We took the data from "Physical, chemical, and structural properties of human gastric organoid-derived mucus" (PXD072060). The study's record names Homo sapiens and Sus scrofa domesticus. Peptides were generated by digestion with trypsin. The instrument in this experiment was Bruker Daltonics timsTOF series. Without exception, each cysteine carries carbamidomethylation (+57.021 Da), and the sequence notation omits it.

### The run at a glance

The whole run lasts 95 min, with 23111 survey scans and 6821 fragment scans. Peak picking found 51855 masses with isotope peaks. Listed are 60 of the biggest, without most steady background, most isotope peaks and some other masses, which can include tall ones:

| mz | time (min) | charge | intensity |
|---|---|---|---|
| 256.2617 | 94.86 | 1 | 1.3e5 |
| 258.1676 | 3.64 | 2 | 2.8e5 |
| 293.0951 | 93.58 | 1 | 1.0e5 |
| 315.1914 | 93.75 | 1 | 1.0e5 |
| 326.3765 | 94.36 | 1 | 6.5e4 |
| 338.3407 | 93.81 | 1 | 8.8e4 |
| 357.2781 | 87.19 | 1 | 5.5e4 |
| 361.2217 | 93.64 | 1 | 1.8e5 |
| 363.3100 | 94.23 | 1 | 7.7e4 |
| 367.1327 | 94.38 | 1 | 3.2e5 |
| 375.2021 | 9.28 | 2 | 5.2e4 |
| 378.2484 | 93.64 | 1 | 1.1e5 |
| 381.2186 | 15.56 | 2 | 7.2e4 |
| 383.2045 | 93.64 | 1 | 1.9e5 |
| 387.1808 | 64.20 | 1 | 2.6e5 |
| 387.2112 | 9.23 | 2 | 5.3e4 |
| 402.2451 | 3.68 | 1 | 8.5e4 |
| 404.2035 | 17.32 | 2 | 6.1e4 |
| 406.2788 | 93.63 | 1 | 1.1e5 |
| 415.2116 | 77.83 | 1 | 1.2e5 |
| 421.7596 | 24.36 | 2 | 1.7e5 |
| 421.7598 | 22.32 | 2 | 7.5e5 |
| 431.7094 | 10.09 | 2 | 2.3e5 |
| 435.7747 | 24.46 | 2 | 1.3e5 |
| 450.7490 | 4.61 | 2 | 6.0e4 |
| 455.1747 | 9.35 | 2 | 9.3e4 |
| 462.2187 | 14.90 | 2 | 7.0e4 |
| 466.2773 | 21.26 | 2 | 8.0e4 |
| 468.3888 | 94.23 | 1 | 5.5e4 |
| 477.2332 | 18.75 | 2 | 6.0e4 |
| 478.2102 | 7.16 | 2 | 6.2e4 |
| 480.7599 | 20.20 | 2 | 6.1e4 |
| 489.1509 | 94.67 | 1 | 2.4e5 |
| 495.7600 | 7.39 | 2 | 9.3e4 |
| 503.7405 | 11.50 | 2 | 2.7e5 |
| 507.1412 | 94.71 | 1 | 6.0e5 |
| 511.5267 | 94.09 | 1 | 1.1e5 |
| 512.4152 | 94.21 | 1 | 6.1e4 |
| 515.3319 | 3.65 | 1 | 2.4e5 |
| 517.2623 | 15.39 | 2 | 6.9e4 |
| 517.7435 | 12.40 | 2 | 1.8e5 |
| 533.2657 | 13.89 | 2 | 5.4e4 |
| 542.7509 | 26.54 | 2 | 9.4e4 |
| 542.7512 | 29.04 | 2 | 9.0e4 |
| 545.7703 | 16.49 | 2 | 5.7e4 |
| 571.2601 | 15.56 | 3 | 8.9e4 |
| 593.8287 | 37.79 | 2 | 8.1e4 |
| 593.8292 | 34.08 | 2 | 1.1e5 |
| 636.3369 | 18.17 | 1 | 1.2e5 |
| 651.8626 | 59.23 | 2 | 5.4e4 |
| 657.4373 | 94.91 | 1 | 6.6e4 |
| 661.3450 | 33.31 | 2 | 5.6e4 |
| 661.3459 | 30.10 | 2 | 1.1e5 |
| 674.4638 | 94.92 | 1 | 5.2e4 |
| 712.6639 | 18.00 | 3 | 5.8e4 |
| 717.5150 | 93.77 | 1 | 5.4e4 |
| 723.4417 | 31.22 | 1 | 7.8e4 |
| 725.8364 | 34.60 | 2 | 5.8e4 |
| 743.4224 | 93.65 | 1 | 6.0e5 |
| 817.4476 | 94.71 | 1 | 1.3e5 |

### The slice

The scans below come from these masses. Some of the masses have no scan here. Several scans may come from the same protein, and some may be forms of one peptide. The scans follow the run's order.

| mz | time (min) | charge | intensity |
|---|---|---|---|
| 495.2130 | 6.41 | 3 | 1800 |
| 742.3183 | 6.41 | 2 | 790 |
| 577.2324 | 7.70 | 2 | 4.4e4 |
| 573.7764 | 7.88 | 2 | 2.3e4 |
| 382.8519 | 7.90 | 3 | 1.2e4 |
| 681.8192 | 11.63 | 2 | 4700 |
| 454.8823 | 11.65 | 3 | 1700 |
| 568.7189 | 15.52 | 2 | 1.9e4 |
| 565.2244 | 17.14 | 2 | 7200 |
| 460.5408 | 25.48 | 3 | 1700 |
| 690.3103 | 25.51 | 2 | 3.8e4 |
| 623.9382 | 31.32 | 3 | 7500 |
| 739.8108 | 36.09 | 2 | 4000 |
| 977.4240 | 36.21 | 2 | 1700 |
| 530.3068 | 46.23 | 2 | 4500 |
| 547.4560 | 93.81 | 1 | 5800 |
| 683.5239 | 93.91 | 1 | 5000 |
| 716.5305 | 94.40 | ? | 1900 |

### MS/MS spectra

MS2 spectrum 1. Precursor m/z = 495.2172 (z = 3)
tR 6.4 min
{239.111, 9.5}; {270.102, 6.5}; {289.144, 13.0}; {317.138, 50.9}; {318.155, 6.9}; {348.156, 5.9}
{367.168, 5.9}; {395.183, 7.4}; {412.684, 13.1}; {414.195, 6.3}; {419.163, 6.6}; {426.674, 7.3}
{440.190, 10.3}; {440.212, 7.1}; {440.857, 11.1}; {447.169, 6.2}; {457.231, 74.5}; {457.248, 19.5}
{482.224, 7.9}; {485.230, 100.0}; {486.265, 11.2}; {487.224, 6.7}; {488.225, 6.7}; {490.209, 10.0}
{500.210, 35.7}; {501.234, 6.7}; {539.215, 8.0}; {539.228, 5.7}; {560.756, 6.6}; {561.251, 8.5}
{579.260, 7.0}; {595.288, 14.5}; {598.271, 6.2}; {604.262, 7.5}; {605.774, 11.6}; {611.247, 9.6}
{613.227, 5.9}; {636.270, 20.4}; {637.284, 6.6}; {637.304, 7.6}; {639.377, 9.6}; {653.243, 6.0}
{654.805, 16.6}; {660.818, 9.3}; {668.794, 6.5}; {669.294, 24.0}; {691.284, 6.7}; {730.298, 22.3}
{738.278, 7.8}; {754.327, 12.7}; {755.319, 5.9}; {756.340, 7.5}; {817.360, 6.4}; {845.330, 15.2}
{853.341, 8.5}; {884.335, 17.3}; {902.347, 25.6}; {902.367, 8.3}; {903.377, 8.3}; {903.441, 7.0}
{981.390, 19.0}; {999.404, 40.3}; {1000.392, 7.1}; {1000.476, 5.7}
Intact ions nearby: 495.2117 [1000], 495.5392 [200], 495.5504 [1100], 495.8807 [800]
Fragment annotation:
730.298: y(6)
845.330: y(7) +D
902.347: y(8) +G
999.404: y(9) +P
500.210: y(9)^2
317.138: b(2) +RC
414.195: b(3) +P
485.230: b(4) +A
754.327: b(7) +PGD
560.756: b(10)^2 +TQH
604.262: b(11)^2 +S
668.794: b(12)^2 +E
611.247: y(5)-H2O
884.335: y(8)-H2O
981.390: y(9)-H2O
289.144: a(2)
Top candidate: RCPAPGDTQHSEE, probability 99%

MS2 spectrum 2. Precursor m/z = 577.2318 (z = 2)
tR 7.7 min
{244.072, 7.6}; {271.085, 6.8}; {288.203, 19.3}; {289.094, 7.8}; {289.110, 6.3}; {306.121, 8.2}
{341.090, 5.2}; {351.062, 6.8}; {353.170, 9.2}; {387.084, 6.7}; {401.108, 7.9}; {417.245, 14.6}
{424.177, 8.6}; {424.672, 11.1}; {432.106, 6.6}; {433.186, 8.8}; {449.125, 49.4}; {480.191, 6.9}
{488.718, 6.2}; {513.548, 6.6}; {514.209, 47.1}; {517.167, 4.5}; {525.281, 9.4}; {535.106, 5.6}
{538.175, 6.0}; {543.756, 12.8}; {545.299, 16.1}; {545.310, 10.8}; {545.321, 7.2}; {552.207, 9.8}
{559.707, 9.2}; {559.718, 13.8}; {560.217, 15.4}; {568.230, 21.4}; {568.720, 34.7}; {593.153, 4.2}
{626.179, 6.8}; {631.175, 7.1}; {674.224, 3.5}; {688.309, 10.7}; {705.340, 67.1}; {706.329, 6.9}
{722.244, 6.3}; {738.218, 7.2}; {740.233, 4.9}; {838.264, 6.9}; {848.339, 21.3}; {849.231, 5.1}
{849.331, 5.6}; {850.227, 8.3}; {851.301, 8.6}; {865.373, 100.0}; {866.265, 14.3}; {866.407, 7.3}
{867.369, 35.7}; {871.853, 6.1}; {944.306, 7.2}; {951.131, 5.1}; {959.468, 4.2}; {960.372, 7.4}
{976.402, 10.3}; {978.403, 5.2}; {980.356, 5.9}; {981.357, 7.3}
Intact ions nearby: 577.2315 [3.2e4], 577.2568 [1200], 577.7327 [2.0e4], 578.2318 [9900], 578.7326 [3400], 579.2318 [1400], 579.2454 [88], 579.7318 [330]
Fragment annotation:
288.203: y(2) +LR
417.245: y(3) +E
545.299: y(4) +Q
705.340: y(5) +C
353.170: y(5)^2
865.373: y(6) +C
433.186: y(6)^2
289.094: b(2) +CQ
449.125: b(3) +C
866.265: b(6) +CQE
688.309: y(5)-NH3
848.339: y(6)-NH3
424.177: y(6)-H2O^2
424.672: y(6)-NH3^2
976.402: y(7)-NH3
271.085: b(2)-H2O
432.106: b(3)-NH3
849.231: b(6)-NH3
838.264: a(6)
568.230: precursor-H2O^2
568.720: precursor-NH3^2
Top candidate: CQCCQELR, probability 98%

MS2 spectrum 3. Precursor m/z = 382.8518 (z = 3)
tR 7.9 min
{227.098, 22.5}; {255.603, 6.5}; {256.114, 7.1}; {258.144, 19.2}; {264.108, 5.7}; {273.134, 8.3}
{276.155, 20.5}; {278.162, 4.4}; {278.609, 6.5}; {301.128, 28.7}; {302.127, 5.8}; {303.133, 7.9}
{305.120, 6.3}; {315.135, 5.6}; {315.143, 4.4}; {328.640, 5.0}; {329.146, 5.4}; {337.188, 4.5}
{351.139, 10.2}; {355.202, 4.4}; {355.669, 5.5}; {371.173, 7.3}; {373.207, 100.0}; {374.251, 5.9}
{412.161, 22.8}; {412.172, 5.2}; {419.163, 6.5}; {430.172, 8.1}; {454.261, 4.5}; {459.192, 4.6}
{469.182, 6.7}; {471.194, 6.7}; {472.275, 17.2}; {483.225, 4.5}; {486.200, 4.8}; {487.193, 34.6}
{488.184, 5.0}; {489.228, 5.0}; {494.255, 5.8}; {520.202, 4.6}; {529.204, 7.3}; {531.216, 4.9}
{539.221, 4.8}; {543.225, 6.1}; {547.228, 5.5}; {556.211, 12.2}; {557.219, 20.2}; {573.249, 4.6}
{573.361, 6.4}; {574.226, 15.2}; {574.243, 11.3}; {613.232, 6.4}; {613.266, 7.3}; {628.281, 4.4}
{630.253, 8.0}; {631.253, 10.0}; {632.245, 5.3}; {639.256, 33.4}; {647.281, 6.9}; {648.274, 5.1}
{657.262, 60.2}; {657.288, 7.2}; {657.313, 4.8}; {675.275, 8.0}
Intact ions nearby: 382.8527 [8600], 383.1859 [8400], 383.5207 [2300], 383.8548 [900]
Fragment annotation:
276.155: y(2) +EK
373.207: y(3) +P
472.275: y(4) +V
301.128: b(2) +HY
430.172: b(3) +E
487.193: b(4) +G
574.226: b(5) +S
675.275: b(6) +T
258.144: y(2)-H2O
355.202: y(3)-H2O
454.261: y(4)-H2O
278.162: y(5)-H2O^2
412.161: b(3)-H2O
469.182: b(4)-H2O
556.211: b(5)-H2O
278.609: b(5)-H2O^2
657.262: b(6)-H2O
273.134: a(2)
647.281: a(6)
Top candidate: HYEGSTVPEK, probability 99%

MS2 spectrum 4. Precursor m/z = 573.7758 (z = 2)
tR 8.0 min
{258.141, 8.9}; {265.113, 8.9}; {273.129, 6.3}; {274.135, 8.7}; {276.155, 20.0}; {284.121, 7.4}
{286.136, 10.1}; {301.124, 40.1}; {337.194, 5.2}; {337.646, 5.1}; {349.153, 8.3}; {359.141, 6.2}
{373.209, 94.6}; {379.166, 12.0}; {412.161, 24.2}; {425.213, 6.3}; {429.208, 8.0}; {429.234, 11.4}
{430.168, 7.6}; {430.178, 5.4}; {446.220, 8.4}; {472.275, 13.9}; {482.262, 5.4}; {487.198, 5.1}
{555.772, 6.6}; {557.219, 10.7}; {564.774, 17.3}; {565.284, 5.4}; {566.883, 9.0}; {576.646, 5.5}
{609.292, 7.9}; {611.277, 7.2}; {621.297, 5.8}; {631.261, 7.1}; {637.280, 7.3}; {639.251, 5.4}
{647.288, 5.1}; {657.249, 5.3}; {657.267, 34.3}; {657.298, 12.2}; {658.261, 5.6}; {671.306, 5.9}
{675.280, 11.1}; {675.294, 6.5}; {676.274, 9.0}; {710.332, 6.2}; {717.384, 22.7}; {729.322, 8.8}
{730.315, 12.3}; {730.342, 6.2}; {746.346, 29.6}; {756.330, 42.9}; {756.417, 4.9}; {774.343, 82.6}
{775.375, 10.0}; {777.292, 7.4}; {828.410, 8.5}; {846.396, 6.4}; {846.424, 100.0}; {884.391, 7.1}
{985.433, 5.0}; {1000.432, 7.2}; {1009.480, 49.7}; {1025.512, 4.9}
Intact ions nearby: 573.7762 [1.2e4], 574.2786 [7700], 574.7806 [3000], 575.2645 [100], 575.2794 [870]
Same neutral mass as scan 3, in a different charge state and at about the same time. Recurring here: scan 3's b(2), b(3), b(4), b(6), y(2), y(3) and y(4).
Fragment annotation:
276.155: y(2) +EK
373.209: y(3) +P
472.275: y(4) +V
717.384: y(7) +GST
846.424: y(8) +E
1009.480: y(9) +Y
301.124: b(2) +HY
430.168: b(3) +E
487.198: b(4) +G
675.280: b(6) +ST
774.343: b(7) +V
1000.432: b(9) +PE
258.141: y(2)-H2O
828.410: y(8)-H2O
412.161: b(3)-H2O
657.267: b(6)-H2O
756.330: b(7)-H2O
746.346: a(7)
564.774: precursor-H2O^2
Top candidate: HYEGSTVPEK, probability 99%

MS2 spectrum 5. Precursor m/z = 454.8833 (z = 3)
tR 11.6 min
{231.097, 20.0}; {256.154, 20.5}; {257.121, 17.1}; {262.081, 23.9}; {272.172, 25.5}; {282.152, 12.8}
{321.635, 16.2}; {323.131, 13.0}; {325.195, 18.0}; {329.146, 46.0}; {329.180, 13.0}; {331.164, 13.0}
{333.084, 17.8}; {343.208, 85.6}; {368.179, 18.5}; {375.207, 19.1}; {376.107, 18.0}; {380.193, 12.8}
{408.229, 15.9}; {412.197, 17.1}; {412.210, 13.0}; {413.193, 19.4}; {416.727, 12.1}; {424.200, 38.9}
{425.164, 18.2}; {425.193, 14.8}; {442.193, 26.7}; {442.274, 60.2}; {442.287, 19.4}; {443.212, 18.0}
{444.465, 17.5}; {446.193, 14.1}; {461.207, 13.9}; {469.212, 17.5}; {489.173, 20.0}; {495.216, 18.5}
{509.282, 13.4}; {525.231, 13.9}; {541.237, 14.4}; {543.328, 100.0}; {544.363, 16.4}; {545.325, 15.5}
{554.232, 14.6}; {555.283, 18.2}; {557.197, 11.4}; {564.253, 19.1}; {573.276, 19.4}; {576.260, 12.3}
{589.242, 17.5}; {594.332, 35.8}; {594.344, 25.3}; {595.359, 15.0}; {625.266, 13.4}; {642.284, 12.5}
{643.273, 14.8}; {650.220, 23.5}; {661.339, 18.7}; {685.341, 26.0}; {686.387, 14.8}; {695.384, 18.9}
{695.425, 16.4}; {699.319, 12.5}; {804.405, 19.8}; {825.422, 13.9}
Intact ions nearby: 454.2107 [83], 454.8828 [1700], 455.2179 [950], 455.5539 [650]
Fragment annotation:
272.172: y(2) +PR
343.208: y(3) +A
442.274: y(4) +V
543.328: y(5) +T
804.405: y(7) +TC
329.146: b(3) +EAQ
685.341: y(6)-H2O
Top candidate: EAQTETCTVAPR, probability 99%

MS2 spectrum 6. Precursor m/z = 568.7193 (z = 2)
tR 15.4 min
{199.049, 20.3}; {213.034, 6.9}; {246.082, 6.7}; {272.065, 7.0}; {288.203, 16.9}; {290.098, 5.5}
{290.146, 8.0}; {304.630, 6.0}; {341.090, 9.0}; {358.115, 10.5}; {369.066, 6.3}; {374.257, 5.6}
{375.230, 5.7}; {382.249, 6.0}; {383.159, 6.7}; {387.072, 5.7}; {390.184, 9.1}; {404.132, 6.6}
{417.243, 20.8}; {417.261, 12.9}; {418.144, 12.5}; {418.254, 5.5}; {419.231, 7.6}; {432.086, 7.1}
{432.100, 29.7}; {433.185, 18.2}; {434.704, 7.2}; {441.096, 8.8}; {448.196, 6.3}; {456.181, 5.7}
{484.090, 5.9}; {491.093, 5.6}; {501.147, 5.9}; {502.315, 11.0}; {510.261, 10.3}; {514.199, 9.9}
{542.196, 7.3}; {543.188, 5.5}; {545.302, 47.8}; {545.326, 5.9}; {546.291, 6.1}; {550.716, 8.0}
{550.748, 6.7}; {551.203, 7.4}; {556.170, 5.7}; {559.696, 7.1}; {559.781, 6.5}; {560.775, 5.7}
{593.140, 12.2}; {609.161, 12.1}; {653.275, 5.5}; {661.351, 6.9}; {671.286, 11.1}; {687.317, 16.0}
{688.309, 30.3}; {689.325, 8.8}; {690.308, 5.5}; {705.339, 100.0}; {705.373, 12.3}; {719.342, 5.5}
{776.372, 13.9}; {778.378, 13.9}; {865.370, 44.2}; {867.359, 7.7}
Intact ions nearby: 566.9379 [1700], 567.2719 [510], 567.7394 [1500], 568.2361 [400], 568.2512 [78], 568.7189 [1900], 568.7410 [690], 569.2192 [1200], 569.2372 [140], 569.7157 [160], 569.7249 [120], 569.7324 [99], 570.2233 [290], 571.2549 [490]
Relative to scan 2, the neutral mass is about 17.03 Da lighter. The peaks in common include that scan's y(2), y(3), y(4), y(5), y(6) and y(6)^2. Moved by the same mass: scan 2's b(2) to 272.065, b(3) to 432.100.
Fragment annotation:
288.203: y(2) +LR
417.243: y(3) +E
545.302: y(4) +Q
705.339: y(5) +C
865.370: y(6) +C
433.185: y(6)^2
272.065: b(2) +CQ(-nh3)
432.100: b(3) +C
687.317: y(5)-H2O
688.309: y(5)-NH3
Top candidate: CQ(-nh3)CCQELR, probability 90%

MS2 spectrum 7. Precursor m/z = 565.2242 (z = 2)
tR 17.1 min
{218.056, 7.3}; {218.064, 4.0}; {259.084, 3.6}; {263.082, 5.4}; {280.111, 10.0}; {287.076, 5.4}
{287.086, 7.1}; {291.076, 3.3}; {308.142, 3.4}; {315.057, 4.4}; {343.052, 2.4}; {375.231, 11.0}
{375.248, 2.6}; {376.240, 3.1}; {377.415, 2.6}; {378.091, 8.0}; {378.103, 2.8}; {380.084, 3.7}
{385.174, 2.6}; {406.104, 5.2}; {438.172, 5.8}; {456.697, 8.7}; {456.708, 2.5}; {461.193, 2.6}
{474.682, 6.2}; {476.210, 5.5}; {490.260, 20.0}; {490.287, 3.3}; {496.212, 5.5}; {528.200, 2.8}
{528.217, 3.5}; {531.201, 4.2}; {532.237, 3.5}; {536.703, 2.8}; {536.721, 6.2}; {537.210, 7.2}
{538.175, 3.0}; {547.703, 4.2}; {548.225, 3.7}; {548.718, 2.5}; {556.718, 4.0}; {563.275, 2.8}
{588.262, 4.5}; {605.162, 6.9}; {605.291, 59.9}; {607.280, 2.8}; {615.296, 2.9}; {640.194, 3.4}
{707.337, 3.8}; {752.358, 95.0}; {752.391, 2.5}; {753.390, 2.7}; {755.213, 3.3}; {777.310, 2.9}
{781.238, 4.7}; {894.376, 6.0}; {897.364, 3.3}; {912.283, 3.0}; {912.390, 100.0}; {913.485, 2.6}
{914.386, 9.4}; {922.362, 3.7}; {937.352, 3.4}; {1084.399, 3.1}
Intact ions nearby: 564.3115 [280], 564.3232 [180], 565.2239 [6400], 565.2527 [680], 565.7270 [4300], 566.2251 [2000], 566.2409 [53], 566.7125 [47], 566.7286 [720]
Fragment annotation:
375.231: y(3) +TVR
490.260: y(4) +D
605.291: y(5) +D
752.358: y(6) +F
912.390: y(7) +C
456.697: y(7)^2
536.721: y(8)^2 +C
218.056: b(2) +GC
378.091: b(3) +C
640.194: b(5) +FD
755.213: b(6) +D
588.262: y(5)-NH3
894.376: y(7)-H2O
528.200: y(8)-NH3^2
556.718: precursor-NH3^2
Top candidate: GCCFDDTVR, probability 99%

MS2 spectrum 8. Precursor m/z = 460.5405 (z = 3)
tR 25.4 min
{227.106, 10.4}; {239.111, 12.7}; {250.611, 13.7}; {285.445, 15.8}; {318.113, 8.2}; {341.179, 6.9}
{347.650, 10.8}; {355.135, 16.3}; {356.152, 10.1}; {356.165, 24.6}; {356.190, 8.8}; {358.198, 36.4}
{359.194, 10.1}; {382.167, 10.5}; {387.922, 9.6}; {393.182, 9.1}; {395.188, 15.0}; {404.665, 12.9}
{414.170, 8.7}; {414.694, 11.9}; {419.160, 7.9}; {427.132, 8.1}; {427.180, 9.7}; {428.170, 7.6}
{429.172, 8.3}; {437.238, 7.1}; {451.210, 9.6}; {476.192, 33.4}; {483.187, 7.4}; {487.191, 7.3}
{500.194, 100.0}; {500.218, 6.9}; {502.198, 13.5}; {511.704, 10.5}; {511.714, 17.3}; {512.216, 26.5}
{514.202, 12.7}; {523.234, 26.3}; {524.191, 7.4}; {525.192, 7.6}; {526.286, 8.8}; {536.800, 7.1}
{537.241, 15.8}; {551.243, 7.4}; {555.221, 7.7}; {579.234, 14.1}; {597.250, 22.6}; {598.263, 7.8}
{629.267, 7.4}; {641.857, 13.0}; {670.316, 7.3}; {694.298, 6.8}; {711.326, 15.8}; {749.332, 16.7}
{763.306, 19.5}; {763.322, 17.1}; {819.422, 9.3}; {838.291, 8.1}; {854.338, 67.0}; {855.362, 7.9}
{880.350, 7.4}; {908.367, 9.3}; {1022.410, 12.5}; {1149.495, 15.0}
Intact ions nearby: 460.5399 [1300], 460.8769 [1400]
Fragment annotation:
358.198: y(3) +PEL
526.286: y(5) +PA
239.111: b(2) +TH
500.194: b(4) +TC
597.250: b(5) +P
694.298: b(6) +P
347.650: b(6)^2
854.338: b(7) +C
476.192: b(8)^2 +P
1022.410: b(9) +A
511.714: b(9)^2
579.234: b(5)-H2O
551.243: b(10)-H2O^2
523.234: int PPCPA
Top candidate: THTCPPCPAPEL, probability 99%

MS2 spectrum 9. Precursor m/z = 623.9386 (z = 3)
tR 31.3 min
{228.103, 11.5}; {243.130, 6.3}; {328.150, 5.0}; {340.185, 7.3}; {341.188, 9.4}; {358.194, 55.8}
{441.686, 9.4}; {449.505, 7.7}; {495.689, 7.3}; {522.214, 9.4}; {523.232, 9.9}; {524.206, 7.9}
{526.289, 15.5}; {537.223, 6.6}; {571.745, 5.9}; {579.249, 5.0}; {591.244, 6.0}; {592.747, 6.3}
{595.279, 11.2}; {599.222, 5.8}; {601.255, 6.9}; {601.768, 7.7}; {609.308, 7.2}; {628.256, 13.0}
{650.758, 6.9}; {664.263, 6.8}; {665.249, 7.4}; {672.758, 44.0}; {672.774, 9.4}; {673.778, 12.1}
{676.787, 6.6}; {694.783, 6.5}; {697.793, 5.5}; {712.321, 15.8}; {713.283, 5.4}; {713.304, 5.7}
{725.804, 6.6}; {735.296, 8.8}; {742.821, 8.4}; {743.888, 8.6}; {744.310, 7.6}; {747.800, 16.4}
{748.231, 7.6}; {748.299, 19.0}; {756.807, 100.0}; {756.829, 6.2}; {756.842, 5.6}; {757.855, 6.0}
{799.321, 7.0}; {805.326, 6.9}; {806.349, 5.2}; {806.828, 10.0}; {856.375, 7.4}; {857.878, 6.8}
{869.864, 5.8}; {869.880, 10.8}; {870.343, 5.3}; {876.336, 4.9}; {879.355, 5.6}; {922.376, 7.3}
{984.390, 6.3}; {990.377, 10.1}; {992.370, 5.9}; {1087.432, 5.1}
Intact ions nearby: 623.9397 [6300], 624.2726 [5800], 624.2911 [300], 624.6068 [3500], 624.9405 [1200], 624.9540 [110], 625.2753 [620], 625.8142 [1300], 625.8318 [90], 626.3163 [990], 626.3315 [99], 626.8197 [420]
Compared with scan 8, the neutral mass is about 490.19 Da heavier. Shared peaks include scan 8's y(3) and y(5). Moved by the same mass, divided by the ion's charge: scan 8's b(4) to 990.377 (b(8) here), b(5) to 1087.432 (b(9) here), b(6)^2 to 592.747 (b(10)^2 here), b(9)^2 to 756.807 (b(13)^2 here).
Fragment annotation:
358.194: y(3) +PEL
526.289: y(5) +PA
990.377: b(8)
495.689: b(8)^2
1087.432: b(9) +P
592.747: b(10)^2 +P
672.758: b(11)^2 +C
756.807: b(13)^2 +PA
805.326: b(14)^2 +P
869.864: b(15)^2 +E
243.130: y(2)-H2O
340.185: y(3)-H2O
747.800: b(13)-H2O^2
748.299: b(13)-NH3^2
523.232: int PPCPA
Top candidate: SCDKTHTCPPCPAPEL, probability 85%

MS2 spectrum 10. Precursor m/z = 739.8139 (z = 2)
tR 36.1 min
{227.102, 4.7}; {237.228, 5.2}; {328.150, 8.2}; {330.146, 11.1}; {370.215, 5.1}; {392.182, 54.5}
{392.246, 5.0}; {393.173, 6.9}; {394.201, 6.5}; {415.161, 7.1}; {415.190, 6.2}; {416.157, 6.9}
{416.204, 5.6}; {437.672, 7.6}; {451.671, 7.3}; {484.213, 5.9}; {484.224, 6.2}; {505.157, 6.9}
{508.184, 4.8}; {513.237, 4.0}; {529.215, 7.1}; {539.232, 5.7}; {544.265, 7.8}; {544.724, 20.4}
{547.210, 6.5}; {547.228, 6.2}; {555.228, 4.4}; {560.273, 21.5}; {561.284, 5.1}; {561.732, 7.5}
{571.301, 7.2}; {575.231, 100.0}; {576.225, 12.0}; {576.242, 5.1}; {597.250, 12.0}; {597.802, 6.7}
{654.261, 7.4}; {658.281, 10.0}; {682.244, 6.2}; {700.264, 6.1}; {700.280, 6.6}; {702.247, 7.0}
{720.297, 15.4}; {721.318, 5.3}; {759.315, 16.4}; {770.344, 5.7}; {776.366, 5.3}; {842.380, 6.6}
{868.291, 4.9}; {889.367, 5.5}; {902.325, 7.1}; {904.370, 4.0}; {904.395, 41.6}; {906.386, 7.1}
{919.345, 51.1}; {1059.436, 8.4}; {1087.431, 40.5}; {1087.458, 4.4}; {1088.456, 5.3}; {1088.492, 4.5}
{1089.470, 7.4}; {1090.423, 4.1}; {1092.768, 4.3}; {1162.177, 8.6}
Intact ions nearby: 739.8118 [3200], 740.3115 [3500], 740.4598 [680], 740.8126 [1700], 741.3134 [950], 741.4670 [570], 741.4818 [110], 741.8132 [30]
Fragment annotation:
392.182: y(3) +PEF
560.273: y(5) +PA
720.297: y(6) +C
904.395: y(8) +PS
415.190: b(4)
575.231: b(5) +C
759.315: b(7) +PS
919.345: b(8) +C
1087.431: b(10) +PA
654.261: b(6)-H2O
1059.436: a(10)
227.102: int PE
416.157: int SCPA
505.157: int CPSC
539.232: int PPCPS
Top candidate: YGPPCPSCPAPEF, probability 80%

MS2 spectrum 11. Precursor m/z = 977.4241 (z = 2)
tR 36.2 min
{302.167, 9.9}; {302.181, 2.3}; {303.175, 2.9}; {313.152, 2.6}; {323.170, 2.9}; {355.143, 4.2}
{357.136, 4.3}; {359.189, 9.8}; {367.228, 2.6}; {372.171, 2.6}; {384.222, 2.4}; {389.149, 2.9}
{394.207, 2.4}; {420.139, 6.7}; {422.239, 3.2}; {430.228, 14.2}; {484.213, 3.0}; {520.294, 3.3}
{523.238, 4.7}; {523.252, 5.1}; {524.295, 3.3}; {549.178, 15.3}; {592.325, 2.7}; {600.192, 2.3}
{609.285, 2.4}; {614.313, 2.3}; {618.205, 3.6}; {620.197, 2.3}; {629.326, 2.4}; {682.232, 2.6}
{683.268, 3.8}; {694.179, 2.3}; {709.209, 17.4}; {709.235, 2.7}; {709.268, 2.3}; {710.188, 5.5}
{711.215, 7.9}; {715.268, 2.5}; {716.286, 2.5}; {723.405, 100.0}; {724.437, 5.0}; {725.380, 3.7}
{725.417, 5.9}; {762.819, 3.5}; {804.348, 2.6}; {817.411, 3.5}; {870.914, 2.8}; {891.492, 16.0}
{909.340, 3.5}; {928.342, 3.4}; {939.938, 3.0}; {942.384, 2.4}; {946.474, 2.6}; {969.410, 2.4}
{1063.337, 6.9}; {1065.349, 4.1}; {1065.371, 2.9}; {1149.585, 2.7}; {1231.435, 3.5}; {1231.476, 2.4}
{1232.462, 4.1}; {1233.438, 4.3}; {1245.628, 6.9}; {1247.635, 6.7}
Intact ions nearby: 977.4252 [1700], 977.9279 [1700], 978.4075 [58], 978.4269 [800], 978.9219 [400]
Fragment annotation:
302.167: y(3) +PSV
359.189: y(4) +G
430.228: y(5) +A
723.405: y(8) +PPV
891.492: y(10) +PA
1245.628: y(13) +PPC
420.139: b(3) +CCV
549.178: b(4) +E
709.209: b(5) +C
1063.337: b(8) +PPC
1231.435: b(10) +PA
313.152: int AGPS
355.143: int CPP
389.149: int CVE
422.239: int PPVAG
Top candidate: CCVECPPCPAPPVAGPSV, probability 90%

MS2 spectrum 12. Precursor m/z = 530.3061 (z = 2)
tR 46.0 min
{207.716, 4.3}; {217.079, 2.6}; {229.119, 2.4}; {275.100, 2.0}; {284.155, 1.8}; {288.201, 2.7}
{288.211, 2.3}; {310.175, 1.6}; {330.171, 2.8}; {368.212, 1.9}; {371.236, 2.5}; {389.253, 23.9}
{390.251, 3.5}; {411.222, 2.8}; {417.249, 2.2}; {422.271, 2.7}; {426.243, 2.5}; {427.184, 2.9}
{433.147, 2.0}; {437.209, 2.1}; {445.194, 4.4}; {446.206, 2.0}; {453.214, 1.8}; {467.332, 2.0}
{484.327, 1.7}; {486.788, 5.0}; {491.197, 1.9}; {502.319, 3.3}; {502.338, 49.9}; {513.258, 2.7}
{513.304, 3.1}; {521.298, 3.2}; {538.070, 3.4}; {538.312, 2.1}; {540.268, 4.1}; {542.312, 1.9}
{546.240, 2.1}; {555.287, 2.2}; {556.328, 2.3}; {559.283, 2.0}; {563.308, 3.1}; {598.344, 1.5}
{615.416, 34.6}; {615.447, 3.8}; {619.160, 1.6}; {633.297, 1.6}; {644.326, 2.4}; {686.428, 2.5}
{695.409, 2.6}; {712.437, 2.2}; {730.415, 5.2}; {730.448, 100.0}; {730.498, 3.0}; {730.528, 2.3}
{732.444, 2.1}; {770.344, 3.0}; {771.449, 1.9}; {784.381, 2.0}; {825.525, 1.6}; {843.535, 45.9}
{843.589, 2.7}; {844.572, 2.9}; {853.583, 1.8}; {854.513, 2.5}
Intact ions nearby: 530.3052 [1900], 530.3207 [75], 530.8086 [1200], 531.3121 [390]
Fragment annotation:
288.201: y(2) +IR
389.253: y(3) +T
502.338: y(4) +L
615.416: y(5) +L
730.448: y(6) +D
843.535: y(7) +I
422.271: y(7)^2
486.788: y(8)^2 +E
217.079: b(2) +SE
330.171: b(3) +I
445.194: b(4) +D
371.236: y(3)-H2O
484.327: y(4)-H2O
712.437: y(6)-H2O
825.525: y(7)-H2O
427.184: b(4)-H2O
540.268: b(5)-H2O
521.298: precursor-H2O^2
229.119: int ID
Top candidate: SEIDLLTIR, probability 99%

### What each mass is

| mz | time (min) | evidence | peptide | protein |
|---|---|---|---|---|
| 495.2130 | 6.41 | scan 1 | RCPAPGDTQHSEE | MUC5AC |
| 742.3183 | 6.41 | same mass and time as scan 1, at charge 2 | RCPAPGDTQHSEE | MUC5AC |
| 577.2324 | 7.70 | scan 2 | CQCCQELR | MUC5AC |
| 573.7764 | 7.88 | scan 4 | HYEGSTVPEK | HP |
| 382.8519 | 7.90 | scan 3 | HYEGSTVPEK | HP |
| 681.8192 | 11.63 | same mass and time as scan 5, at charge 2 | EAQTETCTVAPR | TFF1 |
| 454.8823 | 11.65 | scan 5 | EAQTETCTVAPR | TFF1 |
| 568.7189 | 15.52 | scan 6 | CQ(-nh3)CCQELR | MUC5AC |
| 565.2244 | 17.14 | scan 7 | GCCFDDTVR | TFF1 |
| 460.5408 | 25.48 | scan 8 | THTCPPCPAPEL | Immunoglobulin gamma-1 heavy chain (P0DOX5) (or a close relative) |
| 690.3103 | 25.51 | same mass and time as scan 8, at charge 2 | THTCPPCPAPEL | Immunoglobulin gamma-1 heavy chain (P0DOX5) (or a close relative) |
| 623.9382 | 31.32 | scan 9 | SCDKTHTCPPCPAPEL | Immunoglobulin gamma-1 heavy chain (P0DOX5) (or a close relative) |
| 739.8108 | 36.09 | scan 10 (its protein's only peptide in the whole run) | YGPPCPSCPAPEF (uncertain) | IGHG4, if the peptide is right (rests on one peptide) |
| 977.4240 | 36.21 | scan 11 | CCVECPPCPAPPVAGPSV | IGHG2 |
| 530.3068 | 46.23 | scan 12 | SEIDLLTIR | ANXA10 |
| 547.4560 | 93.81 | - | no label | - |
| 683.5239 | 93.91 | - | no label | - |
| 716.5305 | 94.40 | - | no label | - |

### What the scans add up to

- Scans 1, 2 and 6: 2 peptides of Mucin-5AC (MUC5AC, P98088). These scans cover residues 5579-5586 and 5618-5630 of its 5654 residues.
- Scans 5 and 7: 2 peptides of Trefoil factor 1 (TFF1, P04155). These scans cover residues 25-36 and 55-63 of its 84 residues.
- Scans 8 and 9: 2 peptides of Immunoglobulin gamma-1 heavy chain (P0DOX5). These scans cover residues 221-236 of its 449 residues. Each could also come from a close relative.